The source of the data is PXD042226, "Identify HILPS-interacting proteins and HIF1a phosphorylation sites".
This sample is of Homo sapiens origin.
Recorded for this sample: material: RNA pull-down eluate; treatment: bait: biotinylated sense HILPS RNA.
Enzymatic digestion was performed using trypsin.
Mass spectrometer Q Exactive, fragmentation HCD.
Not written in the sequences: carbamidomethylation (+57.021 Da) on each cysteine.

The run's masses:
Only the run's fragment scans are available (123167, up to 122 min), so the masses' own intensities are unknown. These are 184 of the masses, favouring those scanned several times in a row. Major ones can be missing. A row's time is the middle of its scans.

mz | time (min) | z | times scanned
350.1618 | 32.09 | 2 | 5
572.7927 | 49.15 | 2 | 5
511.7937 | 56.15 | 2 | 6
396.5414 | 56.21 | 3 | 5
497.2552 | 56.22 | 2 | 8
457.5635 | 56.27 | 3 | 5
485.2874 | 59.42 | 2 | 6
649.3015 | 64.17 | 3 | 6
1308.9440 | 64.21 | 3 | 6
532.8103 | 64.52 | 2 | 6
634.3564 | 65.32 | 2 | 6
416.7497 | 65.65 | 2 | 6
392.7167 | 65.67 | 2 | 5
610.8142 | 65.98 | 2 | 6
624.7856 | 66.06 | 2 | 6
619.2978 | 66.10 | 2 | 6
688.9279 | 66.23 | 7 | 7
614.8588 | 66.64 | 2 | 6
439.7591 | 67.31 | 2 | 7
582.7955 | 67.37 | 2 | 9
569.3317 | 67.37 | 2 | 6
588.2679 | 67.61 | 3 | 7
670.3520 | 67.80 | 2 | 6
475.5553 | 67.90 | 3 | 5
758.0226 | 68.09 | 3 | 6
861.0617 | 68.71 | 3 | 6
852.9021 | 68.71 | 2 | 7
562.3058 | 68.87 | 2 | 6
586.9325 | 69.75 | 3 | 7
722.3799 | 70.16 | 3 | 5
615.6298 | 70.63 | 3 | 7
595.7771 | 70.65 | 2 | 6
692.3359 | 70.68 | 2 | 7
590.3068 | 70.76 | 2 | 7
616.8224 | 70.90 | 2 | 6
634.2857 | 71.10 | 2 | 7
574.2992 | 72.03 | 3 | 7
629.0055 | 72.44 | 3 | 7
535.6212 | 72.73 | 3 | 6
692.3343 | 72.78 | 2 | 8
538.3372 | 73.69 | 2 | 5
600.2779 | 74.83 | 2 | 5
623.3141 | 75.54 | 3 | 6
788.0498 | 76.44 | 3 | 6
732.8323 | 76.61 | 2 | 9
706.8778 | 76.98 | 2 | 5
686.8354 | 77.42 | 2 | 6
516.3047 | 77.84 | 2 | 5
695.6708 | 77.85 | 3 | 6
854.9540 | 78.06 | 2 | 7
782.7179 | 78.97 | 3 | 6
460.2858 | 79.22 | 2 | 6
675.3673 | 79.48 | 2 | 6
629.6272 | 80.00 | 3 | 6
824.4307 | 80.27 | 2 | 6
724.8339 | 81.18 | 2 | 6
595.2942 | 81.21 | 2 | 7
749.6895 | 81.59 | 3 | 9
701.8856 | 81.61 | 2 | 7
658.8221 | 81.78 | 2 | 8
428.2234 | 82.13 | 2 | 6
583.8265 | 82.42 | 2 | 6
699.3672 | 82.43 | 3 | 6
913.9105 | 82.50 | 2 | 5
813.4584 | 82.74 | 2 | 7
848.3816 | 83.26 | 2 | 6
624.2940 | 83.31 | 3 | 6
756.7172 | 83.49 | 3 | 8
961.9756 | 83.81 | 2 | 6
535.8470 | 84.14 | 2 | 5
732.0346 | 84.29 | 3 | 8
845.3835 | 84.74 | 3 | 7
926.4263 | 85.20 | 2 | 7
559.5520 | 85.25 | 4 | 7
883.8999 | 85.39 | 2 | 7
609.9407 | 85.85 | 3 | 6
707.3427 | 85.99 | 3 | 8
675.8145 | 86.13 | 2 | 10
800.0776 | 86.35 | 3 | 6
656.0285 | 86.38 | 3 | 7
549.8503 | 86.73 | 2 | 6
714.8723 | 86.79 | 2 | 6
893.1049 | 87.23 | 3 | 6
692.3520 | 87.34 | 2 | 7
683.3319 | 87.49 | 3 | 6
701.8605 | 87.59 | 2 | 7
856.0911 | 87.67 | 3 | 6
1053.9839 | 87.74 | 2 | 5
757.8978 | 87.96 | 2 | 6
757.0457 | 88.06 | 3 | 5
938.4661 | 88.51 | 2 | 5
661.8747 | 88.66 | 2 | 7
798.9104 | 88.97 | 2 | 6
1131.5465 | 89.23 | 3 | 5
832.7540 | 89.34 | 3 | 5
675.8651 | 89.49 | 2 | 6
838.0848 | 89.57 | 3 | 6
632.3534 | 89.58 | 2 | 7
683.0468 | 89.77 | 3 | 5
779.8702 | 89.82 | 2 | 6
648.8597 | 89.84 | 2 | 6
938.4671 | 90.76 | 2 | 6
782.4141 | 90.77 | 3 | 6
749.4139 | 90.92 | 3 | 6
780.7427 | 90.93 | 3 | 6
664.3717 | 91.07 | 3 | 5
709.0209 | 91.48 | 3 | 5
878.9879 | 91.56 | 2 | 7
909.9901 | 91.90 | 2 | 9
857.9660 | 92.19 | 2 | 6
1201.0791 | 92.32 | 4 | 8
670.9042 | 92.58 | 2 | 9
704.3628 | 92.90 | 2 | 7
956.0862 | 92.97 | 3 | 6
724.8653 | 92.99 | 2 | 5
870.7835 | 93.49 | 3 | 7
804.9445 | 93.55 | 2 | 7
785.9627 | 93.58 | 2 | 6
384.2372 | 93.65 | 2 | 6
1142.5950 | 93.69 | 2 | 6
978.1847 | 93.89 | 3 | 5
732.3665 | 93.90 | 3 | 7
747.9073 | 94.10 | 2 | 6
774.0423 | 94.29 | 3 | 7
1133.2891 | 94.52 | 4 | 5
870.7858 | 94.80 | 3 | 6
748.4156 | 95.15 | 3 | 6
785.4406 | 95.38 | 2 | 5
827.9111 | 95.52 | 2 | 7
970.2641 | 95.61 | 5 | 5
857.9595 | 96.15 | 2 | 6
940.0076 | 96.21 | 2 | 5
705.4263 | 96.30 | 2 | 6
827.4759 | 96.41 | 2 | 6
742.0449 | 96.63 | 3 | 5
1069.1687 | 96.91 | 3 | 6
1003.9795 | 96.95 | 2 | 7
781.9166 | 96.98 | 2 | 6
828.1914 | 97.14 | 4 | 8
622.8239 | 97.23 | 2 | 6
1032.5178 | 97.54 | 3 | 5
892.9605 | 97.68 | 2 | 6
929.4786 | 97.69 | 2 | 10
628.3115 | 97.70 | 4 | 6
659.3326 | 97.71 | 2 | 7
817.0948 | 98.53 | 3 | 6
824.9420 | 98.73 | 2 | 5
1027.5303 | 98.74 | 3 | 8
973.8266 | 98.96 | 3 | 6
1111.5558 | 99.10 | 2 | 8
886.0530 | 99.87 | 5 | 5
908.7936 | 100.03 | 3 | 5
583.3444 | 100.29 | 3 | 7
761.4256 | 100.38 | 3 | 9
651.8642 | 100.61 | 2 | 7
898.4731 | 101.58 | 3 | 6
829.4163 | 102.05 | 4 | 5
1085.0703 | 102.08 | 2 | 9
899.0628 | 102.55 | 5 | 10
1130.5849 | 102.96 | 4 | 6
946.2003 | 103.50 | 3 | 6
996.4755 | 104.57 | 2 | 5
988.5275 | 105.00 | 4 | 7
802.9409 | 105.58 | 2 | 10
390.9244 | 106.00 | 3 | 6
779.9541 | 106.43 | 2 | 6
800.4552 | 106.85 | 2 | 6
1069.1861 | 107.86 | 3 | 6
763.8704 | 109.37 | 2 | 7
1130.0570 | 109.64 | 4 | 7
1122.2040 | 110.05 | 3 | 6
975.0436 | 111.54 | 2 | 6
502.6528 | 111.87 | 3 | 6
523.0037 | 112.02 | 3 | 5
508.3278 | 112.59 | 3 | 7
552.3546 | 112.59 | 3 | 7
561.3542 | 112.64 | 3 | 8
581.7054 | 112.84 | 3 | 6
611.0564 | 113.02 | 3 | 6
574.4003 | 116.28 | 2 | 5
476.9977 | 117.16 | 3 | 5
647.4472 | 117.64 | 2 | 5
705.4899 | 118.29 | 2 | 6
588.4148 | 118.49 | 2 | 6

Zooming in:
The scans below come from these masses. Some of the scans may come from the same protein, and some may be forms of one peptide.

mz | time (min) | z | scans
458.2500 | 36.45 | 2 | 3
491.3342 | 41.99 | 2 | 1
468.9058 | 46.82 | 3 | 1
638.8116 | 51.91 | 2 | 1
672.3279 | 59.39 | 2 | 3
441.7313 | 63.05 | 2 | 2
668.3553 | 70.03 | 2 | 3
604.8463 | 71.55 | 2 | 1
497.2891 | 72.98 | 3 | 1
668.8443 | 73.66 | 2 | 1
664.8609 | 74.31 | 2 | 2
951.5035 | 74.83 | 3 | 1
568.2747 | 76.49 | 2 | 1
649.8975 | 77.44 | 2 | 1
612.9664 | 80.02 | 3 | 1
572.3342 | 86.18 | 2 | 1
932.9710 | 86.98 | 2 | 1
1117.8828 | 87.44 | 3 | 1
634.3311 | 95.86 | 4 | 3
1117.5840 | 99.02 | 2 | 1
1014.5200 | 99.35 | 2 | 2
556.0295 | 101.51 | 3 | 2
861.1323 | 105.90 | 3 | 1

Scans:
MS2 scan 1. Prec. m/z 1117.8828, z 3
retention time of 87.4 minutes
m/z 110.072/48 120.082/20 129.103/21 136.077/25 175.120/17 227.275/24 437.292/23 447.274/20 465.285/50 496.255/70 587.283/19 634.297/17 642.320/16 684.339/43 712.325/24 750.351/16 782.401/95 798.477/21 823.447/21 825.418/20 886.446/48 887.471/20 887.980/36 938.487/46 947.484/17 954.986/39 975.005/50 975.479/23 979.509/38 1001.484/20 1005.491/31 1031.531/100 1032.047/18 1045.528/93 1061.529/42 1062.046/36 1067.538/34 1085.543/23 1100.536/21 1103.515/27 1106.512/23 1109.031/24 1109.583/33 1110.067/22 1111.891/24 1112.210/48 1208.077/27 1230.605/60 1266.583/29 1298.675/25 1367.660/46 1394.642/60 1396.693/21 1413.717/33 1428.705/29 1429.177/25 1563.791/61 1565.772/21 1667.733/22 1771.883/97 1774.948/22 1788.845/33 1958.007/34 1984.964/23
Labelled peaks:
Imm-H 110.072
Imm-Y 136.077
y1 175.120
internal-LPVH 447.274
y4 496.255
b5 587.283
y11^2+ 684.339
y6 712.325
b6 750.351
y13^2+ 782.401
y7 825.418
y15^2+ 887.471
y15^2+ iso1 887.980
y8 938.487
y17^2+ 979.509
b18^2+ 1061.529
y9 1067.538
b9 1103.515
precursor-H2O^3+ 1111.891
precursor-NH3^3+ 1112.210
y10 1230.605
b10 1266.583
y11 1367.660
b11 1394.642
b24^2+ 1428.705
y13 1563.791
b15 1788.845
y17 1958.007
b17 1984.964
Peptide call: AEETRYPQQYQPSPLPVHYELLTDGYTR
Posterior probability: 99%
Not ruled out: none found
Protein: Putative RNA-binding protein 15B (RBM15B, Q8NDT2)

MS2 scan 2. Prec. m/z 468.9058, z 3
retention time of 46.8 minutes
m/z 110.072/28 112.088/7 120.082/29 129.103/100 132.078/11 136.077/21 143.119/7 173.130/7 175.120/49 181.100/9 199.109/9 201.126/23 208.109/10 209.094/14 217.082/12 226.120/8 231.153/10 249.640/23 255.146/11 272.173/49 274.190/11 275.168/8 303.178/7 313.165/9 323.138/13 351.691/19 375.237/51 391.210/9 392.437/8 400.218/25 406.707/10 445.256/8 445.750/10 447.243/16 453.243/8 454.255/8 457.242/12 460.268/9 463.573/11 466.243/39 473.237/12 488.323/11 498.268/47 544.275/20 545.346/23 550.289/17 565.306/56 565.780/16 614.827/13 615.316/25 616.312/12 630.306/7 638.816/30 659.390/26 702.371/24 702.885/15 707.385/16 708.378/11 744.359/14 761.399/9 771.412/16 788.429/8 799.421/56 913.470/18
Labelled peaks:
Imm-H 110.072
Imm-R-NH3 112.088
Imm-F 120.082
Imm-Y 136.077
y1 175.120
y2 303.178
y5^2+ 351.691
y6^2+ 400.218
y7^2+ 457.242
y3 466.243
y4 565.306
y10-NH3^2+ 630.306
y10^2+ 638.816
y5 702.371
y6 799.421
y7 913.470
Peptide call: KFSENPHVYQR
Posterior probability: 99%
Not ruled out: none found
Protein: RNA/RNP complex-1-interacting phosphatase (DUSP11, O75319)

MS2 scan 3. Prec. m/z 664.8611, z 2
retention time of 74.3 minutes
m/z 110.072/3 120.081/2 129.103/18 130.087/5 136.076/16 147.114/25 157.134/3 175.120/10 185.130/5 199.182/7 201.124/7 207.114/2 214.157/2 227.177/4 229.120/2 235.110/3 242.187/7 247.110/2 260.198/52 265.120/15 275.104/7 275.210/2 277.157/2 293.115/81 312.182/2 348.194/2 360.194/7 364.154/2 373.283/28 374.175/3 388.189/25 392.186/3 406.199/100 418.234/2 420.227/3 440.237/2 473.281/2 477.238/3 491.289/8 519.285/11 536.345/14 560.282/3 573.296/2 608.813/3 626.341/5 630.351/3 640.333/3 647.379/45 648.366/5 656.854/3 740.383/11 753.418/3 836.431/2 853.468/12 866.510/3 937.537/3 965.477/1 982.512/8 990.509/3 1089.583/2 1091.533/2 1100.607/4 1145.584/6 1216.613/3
Labelled peaks:
y1-H2O 129.103
y1-NH3 130.087
Imm-Y 136.076
y1 147.114
a2 201.124
b2 229.120
y2 275.210
b3-H2O 374.175
b3 392.186
y5 640.333
y6 753.418
y7 866.510
y8 937.537
y9 1100.607
Peptide call: EVYALLYSDKK
Posterior probability: 90%
Not ruled out: none found
Protein: DNA methyltransferase 1-associated protein 1 (DMAP1, Q9NPF5)

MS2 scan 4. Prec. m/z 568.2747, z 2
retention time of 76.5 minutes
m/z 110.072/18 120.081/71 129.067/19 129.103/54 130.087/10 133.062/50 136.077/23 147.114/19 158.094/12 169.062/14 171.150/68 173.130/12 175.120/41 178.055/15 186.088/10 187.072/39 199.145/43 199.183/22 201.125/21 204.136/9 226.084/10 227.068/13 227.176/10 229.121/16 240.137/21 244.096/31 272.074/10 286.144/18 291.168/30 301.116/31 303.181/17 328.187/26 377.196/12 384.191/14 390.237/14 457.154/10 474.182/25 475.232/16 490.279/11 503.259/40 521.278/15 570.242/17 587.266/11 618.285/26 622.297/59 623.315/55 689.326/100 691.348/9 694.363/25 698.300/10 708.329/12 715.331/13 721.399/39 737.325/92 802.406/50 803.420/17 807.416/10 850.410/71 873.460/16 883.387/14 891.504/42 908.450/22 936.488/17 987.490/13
Labelled peaks:
Imm-F 120.081
y1-NH3 158.094
b2-H2O 169.062
y1 175.120
b2 187.072
b3 286.144
internal-VLD 328.187
y4 475.232
y5 622.297
y6 737.325
y7 850.410
Peptide call: EGVLDFNADR
Posterior probability: 99%
Not ruled out: none found
Protein: Centrosomal protein of 78 kDa (CEP78, Q5JTW2)
Likely interfering peptide: DQGLSIMVSGK (2+, m/z 567.80): y1 147.114, y2 204.136, b2 244.096, y3 291.168, b3 301.116, y4 390.237, y5 521.278, y7 721.399, y9 891.504

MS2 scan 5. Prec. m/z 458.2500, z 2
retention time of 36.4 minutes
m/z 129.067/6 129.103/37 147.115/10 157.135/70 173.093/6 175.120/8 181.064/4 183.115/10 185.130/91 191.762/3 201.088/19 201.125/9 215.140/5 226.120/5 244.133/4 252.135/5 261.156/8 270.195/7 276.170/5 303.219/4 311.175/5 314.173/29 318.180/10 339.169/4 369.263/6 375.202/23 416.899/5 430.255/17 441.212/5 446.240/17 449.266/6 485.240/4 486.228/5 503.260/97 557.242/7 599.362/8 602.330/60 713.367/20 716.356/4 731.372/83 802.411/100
Labelled peaks:
internal-GA 129.067
y1-H2O 129.103
y1 147.115
a2 157.135
internal-AE-CO 173.093
b2 185.130
internal-AE 201.088
y2-NH3 244.133
y6^2+ 252.135
y2 261.156
b3 314.173
y3 318.180
y4 375.202
y5 446.240
y6-NH3 486.228
y6 503.260
y7 602.330
y8-H2O 713.367
y8 731.372
y9 802.411
Peptide call: IAEVGAGGNK
Posterior probability: 99%
Not ruled out: none found
Protein: Transcriptional activator protein Pur-alpha (PURA, Q00577)

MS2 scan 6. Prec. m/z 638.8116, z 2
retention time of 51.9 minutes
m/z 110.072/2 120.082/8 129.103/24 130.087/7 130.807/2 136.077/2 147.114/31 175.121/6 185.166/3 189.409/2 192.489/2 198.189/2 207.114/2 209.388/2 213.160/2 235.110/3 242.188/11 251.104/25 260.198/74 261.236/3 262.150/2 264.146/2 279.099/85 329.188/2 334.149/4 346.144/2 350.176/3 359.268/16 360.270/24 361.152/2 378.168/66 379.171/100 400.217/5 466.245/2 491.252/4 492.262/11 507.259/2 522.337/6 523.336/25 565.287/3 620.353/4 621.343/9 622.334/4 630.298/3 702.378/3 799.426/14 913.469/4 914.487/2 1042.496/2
Relative to scan 2, the neutral mass is about 128.09 Da lighter. The peaks in common include that scan's y1, y3, y5, y6, y6^2+ and y7.
Labelled peaks:
Imm-H 110.072
Imm-F 120.082
Imm-Y 136.077
y1 175.121
a2 207.114
b2 235.110
b3-H2O 346.144
y6^2+ 400.217
y3 466.245
precursor-NH3^2+ 630.298
y5 702.378
y6 799.426
y7 913.469
Peptide call: FSENPHVYQR
Posterior probability: 90%
Not ruled out: none found
Protein: RNA/RNP complex-1-interacting phosphatase (DUSP11, O75319)

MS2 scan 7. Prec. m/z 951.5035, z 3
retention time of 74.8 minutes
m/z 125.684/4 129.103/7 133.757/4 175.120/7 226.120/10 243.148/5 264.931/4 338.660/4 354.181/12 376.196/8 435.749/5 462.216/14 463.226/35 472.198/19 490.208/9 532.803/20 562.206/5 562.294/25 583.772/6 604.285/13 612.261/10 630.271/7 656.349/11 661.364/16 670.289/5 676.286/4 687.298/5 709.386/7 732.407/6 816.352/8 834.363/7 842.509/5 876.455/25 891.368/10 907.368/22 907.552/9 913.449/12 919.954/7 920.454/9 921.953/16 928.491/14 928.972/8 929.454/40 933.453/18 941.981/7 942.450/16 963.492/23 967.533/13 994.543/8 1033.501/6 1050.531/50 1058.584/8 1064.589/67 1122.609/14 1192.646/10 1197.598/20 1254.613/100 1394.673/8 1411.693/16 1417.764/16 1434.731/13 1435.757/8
Labelled peaks: none
Peptide call: no reliable match

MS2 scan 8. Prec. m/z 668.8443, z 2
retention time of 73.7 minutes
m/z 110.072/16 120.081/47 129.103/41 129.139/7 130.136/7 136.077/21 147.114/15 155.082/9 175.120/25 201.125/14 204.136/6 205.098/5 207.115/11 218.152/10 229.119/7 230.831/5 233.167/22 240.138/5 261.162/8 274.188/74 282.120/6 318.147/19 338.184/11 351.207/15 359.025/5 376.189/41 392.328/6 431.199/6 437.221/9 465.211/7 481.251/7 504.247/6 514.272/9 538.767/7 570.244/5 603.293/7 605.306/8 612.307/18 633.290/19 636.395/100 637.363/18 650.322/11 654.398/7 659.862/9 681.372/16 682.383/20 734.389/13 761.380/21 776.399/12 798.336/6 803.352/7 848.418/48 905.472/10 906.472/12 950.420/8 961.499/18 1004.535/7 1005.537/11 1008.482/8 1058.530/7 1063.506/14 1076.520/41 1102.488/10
Labelled peaks:
Imm-F 120.081
y1 175.120
internal-LS 201.125
internal-N[Deamidated]L 229.119
a2 233.167
b2 261.162
y2 274.188
b3 376.189
y8^2+ 481.251
y4 504.247
y9^2+ 538.767
y10-H2O^2+ 603.293
y10^2+ 612.307
y5 633.290
y6 761.380
y7 848.418
y8 961.499
y9-H2O 1058.530
b9 1063.506
y9 1076.520
Peptide call: LFN[Deamidated]LSKEDDVR
Posterior probability: 99%
Not ruled out: none found
Protein: Small ribosomal subunit protein eS6 (RPS6, P62753)

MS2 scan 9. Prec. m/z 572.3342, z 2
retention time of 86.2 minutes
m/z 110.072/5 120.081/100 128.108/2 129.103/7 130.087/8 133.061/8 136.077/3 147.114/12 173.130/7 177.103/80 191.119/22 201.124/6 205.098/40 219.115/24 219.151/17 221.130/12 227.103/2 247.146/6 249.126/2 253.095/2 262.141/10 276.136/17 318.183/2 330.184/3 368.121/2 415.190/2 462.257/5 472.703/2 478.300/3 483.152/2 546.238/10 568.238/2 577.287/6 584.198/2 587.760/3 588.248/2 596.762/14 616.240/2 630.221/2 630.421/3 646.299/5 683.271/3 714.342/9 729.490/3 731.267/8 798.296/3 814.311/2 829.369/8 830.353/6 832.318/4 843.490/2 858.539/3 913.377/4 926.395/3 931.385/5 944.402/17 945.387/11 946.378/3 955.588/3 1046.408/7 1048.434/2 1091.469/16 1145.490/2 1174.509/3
Labelled peaks:
y1-H2O 129.103
y1-NH3 130.087
y1 147.114
b4 415.190
y9^2+ 478.300
y6 630.421
y7 729.490
y8 858.539
y9 955.588
Peptide call: TSPQ[Deamidated]VLGSILK
Posterior probability: 65%
Not ruled out: none of these 35%
Protein: FMR1-interacting protein NUFIP2 (NUFIP2, Q7Z417), if the peptide is right

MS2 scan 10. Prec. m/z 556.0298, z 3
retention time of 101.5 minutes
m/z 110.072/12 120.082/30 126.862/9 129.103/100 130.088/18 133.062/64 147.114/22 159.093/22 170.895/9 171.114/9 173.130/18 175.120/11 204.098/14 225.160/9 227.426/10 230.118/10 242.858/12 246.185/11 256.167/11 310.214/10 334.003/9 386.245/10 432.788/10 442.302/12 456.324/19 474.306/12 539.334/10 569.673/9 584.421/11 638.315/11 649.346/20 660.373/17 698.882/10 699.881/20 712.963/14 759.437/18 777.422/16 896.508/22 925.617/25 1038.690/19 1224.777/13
Labelled peaks:
y1-H2O 129.103
y1-NH3 130.088
y1 147.114
Imm-W 159.093
b2-NH3 225.160
y2 246.185
internal-PIV 310.214
b4 442.302
y4 456.324
y5 584.421
y12^2+ 712.963
y8 925.617
y9 1038.690
y10 1224.777
Peptide call: KITVWLDLLKPIVK
Posterior probability: 99%
Not ruled out: none found
Protein: FERM, ARHGEF and pleckstrin domain-containing protein 1 (FARP1, Q9Y4F1)

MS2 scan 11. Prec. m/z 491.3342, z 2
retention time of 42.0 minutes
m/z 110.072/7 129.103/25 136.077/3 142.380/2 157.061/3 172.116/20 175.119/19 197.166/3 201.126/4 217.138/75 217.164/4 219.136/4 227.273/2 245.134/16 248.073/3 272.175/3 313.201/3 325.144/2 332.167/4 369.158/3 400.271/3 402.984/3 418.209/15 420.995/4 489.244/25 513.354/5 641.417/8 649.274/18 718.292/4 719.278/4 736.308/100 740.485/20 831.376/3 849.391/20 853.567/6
Labelled peaks:
y1 175.119
y2 272.175
y3 400.271
y4 513.354
y5 641.417
y6 740.485
y7 853.567
Peptide call: KIVQLKPR
Posterior probability: 90%
Not ruled out: none found
Protein: Desmoplakin (DSP, P15924)

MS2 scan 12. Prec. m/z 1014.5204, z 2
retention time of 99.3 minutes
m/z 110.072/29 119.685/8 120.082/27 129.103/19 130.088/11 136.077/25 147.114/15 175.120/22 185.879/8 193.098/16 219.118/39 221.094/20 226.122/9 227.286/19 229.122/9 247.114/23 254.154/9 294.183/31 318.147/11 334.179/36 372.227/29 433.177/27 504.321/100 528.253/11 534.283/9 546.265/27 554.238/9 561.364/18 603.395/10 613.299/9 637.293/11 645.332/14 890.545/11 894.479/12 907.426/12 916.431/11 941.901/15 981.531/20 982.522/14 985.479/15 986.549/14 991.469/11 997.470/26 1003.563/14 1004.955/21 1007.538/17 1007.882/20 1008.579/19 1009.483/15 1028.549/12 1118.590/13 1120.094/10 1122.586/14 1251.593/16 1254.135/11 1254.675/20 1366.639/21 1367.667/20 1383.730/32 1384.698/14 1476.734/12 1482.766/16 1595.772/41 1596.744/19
Labelled peaks:
Imm-F 120.082
y1-H2O 129.103
y1-NH3 130.088
Imm-Y 136.077
y1 147.114
a2 219.118
b2 247.114
y2 294.183
b3 318.147
b4 433.177
y4 504.321
b5-H2O 528.253
b5 546.265
y5 603.395
b6 645.332
y8 890.545
y11 1254.675
y12 1383.730
y13 1482.766
Peptide call: M[Oxidation]VADLVENSYSISVPIFK
Posterior probability: 90%
Not ruled out: none found
Protein: Vigilin (HDLBP, Q00341)

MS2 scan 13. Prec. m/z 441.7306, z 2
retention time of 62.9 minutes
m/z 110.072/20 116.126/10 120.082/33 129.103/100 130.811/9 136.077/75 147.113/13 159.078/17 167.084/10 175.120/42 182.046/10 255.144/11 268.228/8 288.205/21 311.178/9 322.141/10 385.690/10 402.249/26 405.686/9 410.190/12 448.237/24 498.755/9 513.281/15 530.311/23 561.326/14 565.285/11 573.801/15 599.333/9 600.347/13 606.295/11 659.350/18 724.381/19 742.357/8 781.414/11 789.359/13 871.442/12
Labelled peaks:
Imm-Y 136.077
b2 159.078
y1 175.120
b3 322.141
y3 448.237
y4 561.326
y5 724.381
y6 781.414
Peptide call: TGYLICR
Posterior probability: 98%
Not ruled out: none found
Protein: RNA/RNP complex-1-interacting phosphatase (DUSP11, O75319)

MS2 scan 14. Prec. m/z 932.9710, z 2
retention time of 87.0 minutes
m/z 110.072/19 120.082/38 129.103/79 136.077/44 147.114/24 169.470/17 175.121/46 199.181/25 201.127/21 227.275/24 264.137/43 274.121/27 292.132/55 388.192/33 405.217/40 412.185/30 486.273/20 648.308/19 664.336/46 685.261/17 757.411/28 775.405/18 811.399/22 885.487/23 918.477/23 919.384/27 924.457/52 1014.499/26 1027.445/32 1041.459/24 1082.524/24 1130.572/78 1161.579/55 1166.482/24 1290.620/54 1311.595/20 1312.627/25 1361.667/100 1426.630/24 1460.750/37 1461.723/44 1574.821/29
Labelled peaks:
Imm-H 110.072
Imm-F 120.082
Imm-Y 136.077
y1 175.121
a2 264.137
b2-H2O 274.121
b2 292.132
b3-NH3 388.192
b3 405.217
b4-H2O 486.273
y6 757.411
y7 885.487
precursor-NH3^2+ 924.457
y8 1014.499
y9 1161.579
y10 1290.620
y11 1361.667
y12 1460.750
Peptide call: QYIVAEFEQGHQFLR
Posterior probability: 99%
Not ruled out: none found
Protein: Tripartite motif-containing protein 26 (TRIM26, Q12899)

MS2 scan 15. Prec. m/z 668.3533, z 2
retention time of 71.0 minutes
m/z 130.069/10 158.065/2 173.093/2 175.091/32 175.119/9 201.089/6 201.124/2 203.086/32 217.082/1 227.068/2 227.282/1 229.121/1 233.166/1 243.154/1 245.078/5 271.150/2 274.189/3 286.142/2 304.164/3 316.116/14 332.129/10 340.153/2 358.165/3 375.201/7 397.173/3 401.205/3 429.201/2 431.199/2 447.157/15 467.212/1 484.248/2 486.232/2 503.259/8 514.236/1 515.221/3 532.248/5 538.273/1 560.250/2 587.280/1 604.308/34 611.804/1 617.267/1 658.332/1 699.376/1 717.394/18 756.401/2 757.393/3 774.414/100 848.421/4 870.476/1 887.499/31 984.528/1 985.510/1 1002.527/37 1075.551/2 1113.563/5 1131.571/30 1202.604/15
Compared with scan 8, this peptide measures about 0.98 Da lighter. Recurring here: that scan's y1, y2 and y7. Moved by the same mass, divided by the ion's charge: scan 8's b3 to 375.201, y9 to 1075.551, y9^2+ to 538.273, y10^2+ to 611.804.
Labelled peaks:
y1 175.119
a2 233.166
y2 274.189
b3 375.201
y4-H2O 486.232
y9^2+ 538.273
y10^2+ 611.804
y7 848.421
y9 1075.551
Peptide call: LFNLSKEDDVR
Posterior probability: 90%
Not ruled out: none found
Protein: Small ribosomal subunit protein eS6 (RPS6, P62753)

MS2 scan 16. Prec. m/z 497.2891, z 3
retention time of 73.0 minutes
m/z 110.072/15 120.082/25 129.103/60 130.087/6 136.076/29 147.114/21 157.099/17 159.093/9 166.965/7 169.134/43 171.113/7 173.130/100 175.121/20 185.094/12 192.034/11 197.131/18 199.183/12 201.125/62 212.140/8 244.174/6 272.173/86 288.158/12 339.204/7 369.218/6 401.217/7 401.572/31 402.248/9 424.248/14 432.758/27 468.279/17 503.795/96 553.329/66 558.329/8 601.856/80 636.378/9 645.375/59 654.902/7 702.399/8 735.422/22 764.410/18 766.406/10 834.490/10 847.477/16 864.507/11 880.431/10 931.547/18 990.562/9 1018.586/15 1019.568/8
Labelled peaks:
internal-SP-CO 157.099
internal-PV-CO 169.134
internal-VA 171.113
a2 173.130
y1 175.121
internal-SP 185.094
internal-PV 197.131
b2 201.125
y2 272.173
b3 288.158
internal-PVAA 339.204
y3 401.217
y11^3+ 401.572
y7-NH3^2+ 424.248
y7^2+ 432.758
y8^2+ 468.279
y9^2+ 503.795
y10^2+ 553.329
y11^2+ 601.856
y12-H2O^2+ 636.378
y12^2+ 645.375
y7-NH3 847.477
y7 864.507
Peptide call: SLSPVAAPPLREPR
Posterior probability: 99%
Not ruled out: none found
Protein: Putative RNA-binding protein 15B (RBM15B, Q8NDT2)

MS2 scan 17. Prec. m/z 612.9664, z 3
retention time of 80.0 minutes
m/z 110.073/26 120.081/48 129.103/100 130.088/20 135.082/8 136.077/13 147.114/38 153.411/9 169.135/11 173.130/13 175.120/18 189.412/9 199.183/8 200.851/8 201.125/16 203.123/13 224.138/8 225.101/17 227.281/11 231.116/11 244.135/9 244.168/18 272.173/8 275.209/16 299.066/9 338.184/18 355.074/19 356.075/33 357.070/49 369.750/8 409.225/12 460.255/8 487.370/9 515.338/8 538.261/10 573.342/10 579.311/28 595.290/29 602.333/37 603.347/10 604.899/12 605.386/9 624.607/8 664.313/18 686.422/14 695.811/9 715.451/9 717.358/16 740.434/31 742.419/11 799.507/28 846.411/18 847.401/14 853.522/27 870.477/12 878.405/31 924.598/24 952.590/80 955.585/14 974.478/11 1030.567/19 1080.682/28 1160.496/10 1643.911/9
Labelled peaks:
Imm-H 110.073
Imm-F 120.081
y1-H2O 129.103
y1-NH3 130.088
y1 147.114
b2 225.101
y2 244.168
b3 338.184
b4 409.225
b5 538.261
b6 595.290
y5 602.333
y6 717.358
y7 846.411
b9 878.405
Peptide call: SHIAEGPADLEDPFNPK
Posterior probability: 99%
Not ruled out: none found
Protein: Probable ATP-dependent RNA helicase DDX28 (DDX28, Q9NUL7)

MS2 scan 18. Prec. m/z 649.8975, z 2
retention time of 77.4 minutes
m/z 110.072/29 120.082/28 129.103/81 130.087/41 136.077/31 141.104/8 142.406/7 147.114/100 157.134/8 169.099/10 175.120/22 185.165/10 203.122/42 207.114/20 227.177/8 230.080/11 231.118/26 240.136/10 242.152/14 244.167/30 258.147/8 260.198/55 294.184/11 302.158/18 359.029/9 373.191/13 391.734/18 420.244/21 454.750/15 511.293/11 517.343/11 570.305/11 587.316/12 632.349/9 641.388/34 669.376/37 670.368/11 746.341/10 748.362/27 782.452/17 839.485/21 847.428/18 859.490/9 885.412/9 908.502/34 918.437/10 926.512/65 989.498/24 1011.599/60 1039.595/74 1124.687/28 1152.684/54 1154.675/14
Labelled peaks:
y1-H2O 129.103
y1-NH3 130.087
y1 147.114
internal-IL 227.177
internal-LGS-H2O 240.136
internal-LGS 258.147
y2 260.198
b7^2+ 391.734
b8^2+ 420.244
b9-H2O^2+ 454.750
b10-H2O^2+ 511.293
y5 517.343
b5 570.305
precursor-NH3^2+ 641.388
b6 669.376
b7 782.452
b8 839.485
b9-H2O 908.502
b9 926.512
a10 1011.599
b10 1039.595
y11-H2O 1124.687
b11 1152.684
Peptide call: RTSPQVLGSILK
Posterior probability: 99%
Not ruled out: none found
Protein: FMR1-interacting protein NUFIP2 (NUFIP2, Q7Z417)

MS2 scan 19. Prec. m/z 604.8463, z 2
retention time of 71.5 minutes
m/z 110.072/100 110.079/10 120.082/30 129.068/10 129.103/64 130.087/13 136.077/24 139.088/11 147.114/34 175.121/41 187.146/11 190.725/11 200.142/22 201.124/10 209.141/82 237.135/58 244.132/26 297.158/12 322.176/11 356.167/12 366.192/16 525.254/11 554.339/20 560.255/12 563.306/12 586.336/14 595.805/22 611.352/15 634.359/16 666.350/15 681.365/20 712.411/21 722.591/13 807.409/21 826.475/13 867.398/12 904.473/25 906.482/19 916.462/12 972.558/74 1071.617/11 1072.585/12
Labelled peaks:
Imm-H 110.072
Imm-F 120.082
y1-H2O 129.103
y1-NH3 130.087
y1 147.114
a2 209.141
b2 237.135
b3-H2O 366.192
y6 554.339
y7 611.352
y8 712.411
b9 906.482
y10 972.558
y11 1071.617
Peptide call: HVFLTGPPGVGK
Posterior probability: 99%
Not ruled out: none found
Protein: Cancer-related nucleoside-triphosphatase (NTPCR, Q9BSD7)

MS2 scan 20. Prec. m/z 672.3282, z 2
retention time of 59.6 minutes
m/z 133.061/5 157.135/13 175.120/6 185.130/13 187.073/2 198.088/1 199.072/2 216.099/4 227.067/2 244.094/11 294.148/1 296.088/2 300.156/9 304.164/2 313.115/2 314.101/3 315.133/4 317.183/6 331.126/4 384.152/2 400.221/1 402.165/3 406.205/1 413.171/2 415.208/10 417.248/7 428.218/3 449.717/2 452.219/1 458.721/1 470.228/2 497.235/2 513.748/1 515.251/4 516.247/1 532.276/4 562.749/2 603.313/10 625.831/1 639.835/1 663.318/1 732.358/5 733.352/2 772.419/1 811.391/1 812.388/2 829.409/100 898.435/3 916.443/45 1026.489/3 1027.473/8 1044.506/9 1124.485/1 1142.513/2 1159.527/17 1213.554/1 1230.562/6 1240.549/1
Labelled peaks:
y2 294.148
b3 300.156
internal-GEQ 315.133
a4 400.221
b4 428.218
y7-H2O^2+ 449.717
y7^2+ 458.721
y8-H2O^2+ 513.748
precursor-H2O^2+ 663.318
y7-H2O 898.435
y7 916.443
y8-H2O 1026.489
y8-NH3 1027.473
y8 1044.506
y10-NH3 1213.554
y10 1230.562
Peptide call: IGEQDHRVDM[Oxidation]K
Posterior probability: 85%
Not ruled out: none of these 15%
Protein: BCL2/adenovirus E1B 19 kDa protein-interacting protein 2 (BNIP2, Q12982)

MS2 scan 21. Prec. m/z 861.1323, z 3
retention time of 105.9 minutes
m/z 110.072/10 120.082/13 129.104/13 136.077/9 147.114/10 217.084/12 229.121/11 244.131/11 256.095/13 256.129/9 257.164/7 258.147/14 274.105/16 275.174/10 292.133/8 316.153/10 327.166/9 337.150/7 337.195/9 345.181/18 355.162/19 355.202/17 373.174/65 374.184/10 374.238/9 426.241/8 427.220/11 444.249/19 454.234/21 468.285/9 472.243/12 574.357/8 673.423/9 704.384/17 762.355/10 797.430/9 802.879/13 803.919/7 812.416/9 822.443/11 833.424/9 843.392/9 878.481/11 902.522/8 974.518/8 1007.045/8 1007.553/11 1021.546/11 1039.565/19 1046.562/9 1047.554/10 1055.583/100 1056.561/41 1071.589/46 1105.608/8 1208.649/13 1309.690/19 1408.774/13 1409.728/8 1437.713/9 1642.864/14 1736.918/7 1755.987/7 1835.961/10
Labelled peaks:
Imm-H 110.072
Imm-F 120.082
a2 129.104
y1 147.114
internal-SE 217.084
internal-EV 229.121
b3 244.131
internal-GSE-H2O 256.095
internal-PGT 256.129
y2-H2O 257.164
y2-NH3 258.147
internal-GSE 274.105
y2 275.174
internal-SEV 316.153
a4 345.181
b4-H2O 355.162
internal-VPGT 355.202
b4 373.174
y3 374.238
a5 444.249
b5-H2O 454.234
internal-PGTVI 468.285
b5 472.243
y5 574.357
y6 673.423
y15^2+ 878.481
y8 974.518
y18^2+ 1007.045
y18^2+ iso1 1007.553
y19-H2O^2+ 1046.562
y19^2+ 1055.583
y9 1071.589
y10 1208.649
y11 1309.690
y12 1408.774
y14 1642.864
y15 1755.987
Peptide call: VGSEVPGTVISFVTHPWDVSLVQK
Posterior probability: 99%
Not ruled out: none found
Protein: Probable ATP-dependent RNA helicase DDX28 (DDX28, Q9NUL7)

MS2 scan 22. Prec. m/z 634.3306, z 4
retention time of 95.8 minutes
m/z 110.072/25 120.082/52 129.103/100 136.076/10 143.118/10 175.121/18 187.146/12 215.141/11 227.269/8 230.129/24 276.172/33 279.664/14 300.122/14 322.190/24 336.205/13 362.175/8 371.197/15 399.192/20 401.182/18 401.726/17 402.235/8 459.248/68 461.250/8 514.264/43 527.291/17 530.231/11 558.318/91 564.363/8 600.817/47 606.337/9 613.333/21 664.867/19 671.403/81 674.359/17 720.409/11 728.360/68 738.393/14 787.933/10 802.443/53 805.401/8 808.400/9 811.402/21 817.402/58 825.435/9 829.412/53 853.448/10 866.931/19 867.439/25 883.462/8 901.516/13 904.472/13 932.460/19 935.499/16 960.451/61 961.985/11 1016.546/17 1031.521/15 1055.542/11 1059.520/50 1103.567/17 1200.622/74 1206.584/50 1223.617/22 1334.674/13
Labelled peaks:
Imm-H 110.072
Imm-F 120.082
y1 175.121
y3^2+ 230.129
internal-FK 276.172
y4^2+ 279.664
internal-PSD 300.122
y2 322.190
y5^2+ 336.205
internal-PSDV 399.192
b3 401.182
y6^2+ 401.726
y3 459.248
b4 514.264
internal-PSDVM 530.231
y4 558.318
y10^2+ 600.817
b5 613.333
y11^2+ 664.867
y5 671.403
y17^3+ 674.359
b6 728.360
y12^2+ 738.393
y13^2+ 787.933
y6 802.443
b14-H2O^2+ 808.400
b7-H2O 811.402
b14^2+ 817.402
b7 829.412
y14^2+ 853.448
b15^2+ 866.931
b15^2+ iso1 867.439
y7 901.516
b16^2+ 932.460
b8 960.451
y8 1016.546
a9 1031.521
b9 1059.520
y9 1103.567
y10 1200.622
b10 1206.584
b11 1334.674
Peptide call: REDIVDTMVFKPSDVMLVHFR
Posterior probability: 99%
Not ruled out: none found
Protein: Ataxin-2-like protein (ATXN2L, Q8WWM7)

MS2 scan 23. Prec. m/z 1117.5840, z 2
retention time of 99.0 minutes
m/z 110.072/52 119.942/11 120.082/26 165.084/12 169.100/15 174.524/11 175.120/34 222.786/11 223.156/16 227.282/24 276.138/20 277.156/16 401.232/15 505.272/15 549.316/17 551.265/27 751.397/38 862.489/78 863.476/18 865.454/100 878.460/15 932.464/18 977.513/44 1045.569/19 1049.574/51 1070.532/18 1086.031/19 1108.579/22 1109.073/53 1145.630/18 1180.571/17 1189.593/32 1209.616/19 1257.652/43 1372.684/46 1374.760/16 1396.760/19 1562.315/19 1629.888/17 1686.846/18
Labelled peaks:
Imm-F 120.082
y1 175.120
b2 277.156
b4 505.272
y4 549.316
y13^2+ 751.397
y7 862.489
y15^2+ 865.454
y8 977.513
b9 1045.569
precursor-H2O^2+ 1108.579
precursor-NH3^2+ 1109.073
y10 1189.593
b11 1257.652
b12 1372.684
Peptide call: YLIDVEGVRPDDAIELFNR
Posterior probability: 90%
Not ruled out: none found
Protein: RNA/RNP complex-1-interacting phosphatase (DUSP11, O75319)

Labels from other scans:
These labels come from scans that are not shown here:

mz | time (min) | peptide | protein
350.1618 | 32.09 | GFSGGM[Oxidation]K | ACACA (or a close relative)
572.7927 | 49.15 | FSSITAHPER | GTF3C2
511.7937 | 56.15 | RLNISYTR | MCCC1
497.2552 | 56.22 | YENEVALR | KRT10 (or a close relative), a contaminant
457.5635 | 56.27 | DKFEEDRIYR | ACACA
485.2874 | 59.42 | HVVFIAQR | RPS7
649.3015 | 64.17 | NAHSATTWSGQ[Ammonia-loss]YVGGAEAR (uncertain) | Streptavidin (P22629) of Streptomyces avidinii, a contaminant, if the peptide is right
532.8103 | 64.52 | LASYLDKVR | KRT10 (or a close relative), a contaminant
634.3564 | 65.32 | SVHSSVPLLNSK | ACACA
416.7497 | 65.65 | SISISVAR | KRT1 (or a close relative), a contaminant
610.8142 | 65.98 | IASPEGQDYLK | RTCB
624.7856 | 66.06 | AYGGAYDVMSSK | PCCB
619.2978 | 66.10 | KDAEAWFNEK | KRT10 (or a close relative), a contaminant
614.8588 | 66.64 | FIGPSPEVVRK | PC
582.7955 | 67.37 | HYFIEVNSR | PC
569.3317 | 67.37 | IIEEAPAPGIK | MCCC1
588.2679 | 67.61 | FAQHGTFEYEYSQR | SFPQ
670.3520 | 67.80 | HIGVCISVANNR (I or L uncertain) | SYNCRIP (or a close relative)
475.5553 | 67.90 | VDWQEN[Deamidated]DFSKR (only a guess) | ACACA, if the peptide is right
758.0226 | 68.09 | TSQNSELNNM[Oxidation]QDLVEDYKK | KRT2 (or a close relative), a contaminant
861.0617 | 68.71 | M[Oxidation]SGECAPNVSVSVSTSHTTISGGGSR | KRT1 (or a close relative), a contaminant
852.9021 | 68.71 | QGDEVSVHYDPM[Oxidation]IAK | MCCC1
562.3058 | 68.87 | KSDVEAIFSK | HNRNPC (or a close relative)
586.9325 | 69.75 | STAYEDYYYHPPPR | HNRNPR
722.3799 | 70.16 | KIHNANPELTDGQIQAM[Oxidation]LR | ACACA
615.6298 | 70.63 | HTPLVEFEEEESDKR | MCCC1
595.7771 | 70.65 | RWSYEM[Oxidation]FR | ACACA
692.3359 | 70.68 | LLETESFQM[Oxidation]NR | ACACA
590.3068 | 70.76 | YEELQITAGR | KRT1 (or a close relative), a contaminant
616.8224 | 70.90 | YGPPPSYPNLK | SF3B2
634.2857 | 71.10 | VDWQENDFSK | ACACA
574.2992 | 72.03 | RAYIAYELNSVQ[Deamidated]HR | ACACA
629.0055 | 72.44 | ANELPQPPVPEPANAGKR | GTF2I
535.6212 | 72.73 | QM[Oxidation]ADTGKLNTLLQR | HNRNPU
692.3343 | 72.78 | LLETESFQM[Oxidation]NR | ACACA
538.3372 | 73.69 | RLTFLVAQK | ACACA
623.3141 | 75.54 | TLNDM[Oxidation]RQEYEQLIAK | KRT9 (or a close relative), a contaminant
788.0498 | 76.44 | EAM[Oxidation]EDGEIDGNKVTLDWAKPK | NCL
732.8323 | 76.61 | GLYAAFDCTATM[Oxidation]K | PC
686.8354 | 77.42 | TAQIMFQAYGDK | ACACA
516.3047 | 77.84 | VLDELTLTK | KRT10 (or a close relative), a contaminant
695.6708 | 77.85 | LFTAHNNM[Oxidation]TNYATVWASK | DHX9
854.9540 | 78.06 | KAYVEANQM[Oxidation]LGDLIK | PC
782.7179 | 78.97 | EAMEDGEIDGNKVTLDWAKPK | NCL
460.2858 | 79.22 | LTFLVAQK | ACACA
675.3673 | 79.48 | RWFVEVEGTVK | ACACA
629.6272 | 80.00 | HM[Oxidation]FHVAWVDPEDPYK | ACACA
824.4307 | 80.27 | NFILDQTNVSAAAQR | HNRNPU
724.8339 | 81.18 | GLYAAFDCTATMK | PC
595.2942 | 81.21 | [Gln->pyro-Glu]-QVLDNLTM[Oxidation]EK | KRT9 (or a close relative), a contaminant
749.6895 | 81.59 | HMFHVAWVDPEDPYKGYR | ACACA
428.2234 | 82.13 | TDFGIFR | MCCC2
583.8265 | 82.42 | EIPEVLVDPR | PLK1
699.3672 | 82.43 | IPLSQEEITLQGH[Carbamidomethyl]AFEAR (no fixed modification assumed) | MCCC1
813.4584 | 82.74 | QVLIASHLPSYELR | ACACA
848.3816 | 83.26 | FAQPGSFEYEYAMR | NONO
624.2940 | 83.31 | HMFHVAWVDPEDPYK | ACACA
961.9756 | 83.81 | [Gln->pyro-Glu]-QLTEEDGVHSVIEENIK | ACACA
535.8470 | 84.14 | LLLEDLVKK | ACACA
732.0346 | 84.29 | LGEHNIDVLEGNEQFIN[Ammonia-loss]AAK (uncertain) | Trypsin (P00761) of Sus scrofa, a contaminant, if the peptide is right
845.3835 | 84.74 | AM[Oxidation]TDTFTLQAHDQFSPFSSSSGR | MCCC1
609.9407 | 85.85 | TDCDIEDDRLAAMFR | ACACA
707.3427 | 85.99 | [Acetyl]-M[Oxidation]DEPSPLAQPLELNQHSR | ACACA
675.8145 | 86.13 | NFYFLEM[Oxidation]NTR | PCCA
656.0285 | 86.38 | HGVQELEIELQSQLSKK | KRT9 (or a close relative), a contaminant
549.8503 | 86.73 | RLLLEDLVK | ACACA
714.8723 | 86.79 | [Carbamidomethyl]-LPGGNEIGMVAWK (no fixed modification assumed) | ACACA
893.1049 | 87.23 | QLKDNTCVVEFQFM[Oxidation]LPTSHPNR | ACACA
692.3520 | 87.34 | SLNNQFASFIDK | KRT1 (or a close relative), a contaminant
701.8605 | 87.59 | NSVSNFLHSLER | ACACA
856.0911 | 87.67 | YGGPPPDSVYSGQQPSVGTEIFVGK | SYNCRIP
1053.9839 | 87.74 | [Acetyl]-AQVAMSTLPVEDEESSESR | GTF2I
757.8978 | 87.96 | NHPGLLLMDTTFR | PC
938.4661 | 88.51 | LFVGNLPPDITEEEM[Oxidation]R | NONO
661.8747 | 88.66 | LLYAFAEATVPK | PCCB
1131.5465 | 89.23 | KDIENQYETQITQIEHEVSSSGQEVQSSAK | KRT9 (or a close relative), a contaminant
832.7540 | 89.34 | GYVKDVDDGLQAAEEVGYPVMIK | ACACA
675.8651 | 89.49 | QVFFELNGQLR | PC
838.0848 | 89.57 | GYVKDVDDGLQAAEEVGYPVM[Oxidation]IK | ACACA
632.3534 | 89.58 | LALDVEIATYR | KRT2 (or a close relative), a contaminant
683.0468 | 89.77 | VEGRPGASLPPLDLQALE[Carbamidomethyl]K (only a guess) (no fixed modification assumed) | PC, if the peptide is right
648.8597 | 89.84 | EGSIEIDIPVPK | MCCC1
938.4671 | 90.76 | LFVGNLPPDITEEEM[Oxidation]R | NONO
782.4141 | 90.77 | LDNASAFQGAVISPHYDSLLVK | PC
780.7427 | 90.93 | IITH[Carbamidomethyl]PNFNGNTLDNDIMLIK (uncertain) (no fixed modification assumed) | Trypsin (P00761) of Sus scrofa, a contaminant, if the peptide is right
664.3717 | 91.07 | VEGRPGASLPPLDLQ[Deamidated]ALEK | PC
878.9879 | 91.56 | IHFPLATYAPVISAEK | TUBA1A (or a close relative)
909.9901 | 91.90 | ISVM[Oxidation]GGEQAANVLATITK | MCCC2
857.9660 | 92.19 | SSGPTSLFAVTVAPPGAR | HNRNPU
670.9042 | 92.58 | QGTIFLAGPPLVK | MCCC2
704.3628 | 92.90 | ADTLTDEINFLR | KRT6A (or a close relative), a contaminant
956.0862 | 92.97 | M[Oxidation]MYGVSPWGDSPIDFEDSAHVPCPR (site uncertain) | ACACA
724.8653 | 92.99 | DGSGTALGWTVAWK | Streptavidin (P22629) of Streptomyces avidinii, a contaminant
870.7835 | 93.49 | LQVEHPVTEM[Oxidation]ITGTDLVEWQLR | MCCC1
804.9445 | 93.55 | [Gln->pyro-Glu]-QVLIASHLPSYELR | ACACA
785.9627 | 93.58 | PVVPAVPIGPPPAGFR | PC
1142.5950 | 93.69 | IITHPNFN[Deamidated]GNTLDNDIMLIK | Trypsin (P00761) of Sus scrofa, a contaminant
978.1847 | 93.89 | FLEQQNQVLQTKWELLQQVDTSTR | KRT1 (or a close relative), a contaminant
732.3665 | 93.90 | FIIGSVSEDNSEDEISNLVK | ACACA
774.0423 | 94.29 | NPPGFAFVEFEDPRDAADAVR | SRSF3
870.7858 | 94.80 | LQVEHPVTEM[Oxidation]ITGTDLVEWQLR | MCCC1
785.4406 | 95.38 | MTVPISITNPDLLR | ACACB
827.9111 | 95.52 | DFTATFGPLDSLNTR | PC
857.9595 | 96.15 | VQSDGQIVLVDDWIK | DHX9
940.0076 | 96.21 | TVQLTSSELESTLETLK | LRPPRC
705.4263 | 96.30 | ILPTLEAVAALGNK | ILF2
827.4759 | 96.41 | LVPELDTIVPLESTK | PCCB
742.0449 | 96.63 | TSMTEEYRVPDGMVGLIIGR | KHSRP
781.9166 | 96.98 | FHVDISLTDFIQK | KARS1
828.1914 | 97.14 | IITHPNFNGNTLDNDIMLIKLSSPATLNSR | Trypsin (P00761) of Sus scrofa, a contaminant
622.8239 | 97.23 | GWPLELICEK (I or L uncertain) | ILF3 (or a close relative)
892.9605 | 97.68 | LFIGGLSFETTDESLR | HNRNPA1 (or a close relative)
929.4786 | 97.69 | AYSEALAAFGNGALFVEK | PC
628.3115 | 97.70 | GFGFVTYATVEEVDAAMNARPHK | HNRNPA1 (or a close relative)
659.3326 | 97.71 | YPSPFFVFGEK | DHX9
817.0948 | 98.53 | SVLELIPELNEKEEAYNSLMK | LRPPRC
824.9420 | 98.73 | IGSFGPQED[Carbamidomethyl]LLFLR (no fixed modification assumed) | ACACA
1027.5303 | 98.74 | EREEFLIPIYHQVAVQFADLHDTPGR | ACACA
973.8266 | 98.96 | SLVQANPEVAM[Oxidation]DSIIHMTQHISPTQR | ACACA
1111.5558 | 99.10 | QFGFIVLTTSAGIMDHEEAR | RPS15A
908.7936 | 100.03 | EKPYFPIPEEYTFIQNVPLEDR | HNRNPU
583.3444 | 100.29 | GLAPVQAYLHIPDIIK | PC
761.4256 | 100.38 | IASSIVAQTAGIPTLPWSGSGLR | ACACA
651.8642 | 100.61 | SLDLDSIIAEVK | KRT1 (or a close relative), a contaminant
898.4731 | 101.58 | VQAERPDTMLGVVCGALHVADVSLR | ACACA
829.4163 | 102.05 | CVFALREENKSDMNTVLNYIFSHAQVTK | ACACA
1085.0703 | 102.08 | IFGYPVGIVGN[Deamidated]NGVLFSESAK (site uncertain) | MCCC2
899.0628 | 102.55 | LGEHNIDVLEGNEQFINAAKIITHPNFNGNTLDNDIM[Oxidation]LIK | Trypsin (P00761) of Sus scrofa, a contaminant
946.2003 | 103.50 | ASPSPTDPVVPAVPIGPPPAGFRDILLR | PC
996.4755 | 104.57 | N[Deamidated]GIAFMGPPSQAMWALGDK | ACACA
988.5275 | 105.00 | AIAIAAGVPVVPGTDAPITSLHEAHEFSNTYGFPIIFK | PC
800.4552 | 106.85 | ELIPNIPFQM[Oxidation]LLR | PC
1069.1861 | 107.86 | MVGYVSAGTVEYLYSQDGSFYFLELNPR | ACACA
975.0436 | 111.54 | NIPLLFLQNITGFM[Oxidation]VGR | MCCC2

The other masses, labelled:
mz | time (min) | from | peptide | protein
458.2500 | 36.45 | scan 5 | IAEVGAGGNK | PURA
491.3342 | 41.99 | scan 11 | KIVQLKPR | DSP
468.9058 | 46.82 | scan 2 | KFSENPHVYQR | DUSP11
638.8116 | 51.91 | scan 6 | FSENPHVYQR | DUSP11
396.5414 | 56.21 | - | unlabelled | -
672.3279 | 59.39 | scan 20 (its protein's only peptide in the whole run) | IGEQDHRVDM[Oxidation]K | BNIP2 (rests on one peptide)
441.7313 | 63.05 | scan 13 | TGYLICR | DUSP11
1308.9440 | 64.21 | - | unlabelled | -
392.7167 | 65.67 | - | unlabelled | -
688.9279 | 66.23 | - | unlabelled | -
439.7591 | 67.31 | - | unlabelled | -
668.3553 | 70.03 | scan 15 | LFNLSKEDDVR | RPS6
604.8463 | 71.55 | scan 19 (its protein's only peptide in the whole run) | HVFLTGPPGVGK | NTPCR (rests on one peptide)
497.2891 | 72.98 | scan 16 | SLSPVAAPPLREPR | RBM15B
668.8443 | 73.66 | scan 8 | LFN[Deamidated]LSKEDDVR | RPS6
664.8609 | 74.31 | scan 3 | EVYALLYSDKK | DMAP1
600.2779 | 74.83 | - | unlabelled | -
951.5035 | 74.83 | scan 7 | unlabelled | -
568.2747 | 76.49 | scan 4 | EGVLDFNADR | CEP78
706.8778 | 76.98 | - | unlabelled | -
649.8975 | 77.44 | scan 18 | RTSPQVLGSILK | NUFIP2
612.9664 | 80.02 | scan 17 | SHIAEGPADLEDPFNPK | DDX28
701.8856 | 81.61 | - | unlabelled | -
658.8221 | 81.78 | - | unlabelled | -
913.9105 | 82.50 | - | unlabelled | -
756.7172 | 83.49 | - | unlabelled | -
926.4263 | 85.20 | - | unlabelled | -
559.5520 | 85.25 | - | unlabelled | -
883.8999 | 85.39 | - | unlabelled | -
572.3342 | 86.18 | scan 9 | TSPQ[Deamidated]VLGSILK (uncertain) | NUFIP2, if the peptide is right
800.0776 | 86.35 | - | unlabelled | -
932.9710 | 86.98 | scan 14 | QYIVAEFEQGHQFLR | TRIM26
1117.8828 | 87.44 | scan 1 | AEETRYPQQYQPSPLPVHYELLTDGYTR | RBM15B
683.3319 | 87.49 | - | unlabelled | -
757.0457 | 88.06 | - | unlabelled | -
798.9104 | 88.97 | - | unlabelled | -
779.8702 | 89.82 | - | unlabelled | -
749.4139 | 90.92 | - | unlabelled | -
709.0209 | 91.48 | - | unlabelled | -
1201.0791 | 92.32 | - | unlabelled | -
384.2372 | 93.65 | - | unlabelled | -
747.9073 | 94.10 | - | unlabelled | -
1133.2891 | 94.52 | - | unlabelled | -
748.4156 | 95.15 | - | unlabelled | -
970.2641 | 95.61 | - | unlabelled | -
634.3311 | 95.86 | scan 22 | REDIVDTMVFKPSDVMLVHFR | ATXN2L
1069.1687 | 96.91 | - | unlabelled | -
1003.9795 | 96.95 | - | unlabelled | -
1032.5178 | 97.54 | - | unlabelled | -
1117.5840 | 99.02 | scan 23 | YLIDVEGVRPDDAIELFNR | DUSP11
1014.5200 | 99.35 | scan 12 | M[Oxidation]VADLVENSYSISVPIFK | HDLBP
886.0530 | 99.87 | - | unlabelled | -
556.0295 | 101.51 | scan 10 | KITVWLDLLKPIVK | FARP1
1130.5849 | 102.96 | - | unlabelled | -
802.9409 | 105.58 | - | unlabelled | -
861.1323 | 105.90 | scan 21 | VGSEVPGTVISFVTHPWDVSLVQK | DDX28
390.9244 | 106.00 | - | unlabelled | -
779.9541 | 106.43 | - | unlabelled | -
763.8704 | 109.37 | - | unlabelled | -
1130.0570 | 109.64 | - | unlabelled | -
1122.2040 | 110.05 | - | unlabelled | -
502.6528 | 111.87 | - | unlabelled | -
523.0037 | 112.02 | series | likely an ethoxylated polymer, in a series 44.026 Da apart in neutral mass | -
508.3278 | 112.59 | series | likely an ethoxylated polymer, in a series 44.026 Da apart in neutral mass | -
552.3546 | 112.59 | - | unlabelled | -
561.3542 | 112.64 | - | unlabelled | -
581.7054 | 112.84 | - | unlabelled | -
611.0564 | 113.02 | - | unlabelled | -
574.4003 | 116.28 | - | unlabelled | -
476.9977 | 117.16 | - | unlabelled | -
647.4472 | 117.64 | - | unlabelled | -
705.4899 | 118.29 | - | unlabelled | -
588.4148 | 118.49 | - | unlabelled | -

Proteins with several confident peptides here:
- Scans 1 and 16: 2 peptides of Putative RNA-binding protein 15B (RBM15B, Q8NDT2). These scans cover residues 265-278 and 492-519 of its 890 residues.
- Scans 2, 6, 13 and 23: 4 peptides of RNA/RNP complex-1-interacting phosphatase (DUSP11, O75319). These scans cover residues 159-184 and 266-276 of its 330 residues.
- Scans 17 and 21: 2 peptides of Probable ATP-dependent RNA helicase DDX28 (DDX28, Q9NUL7). These scans cover residues 307-323 and 491-514 of its 540 residues.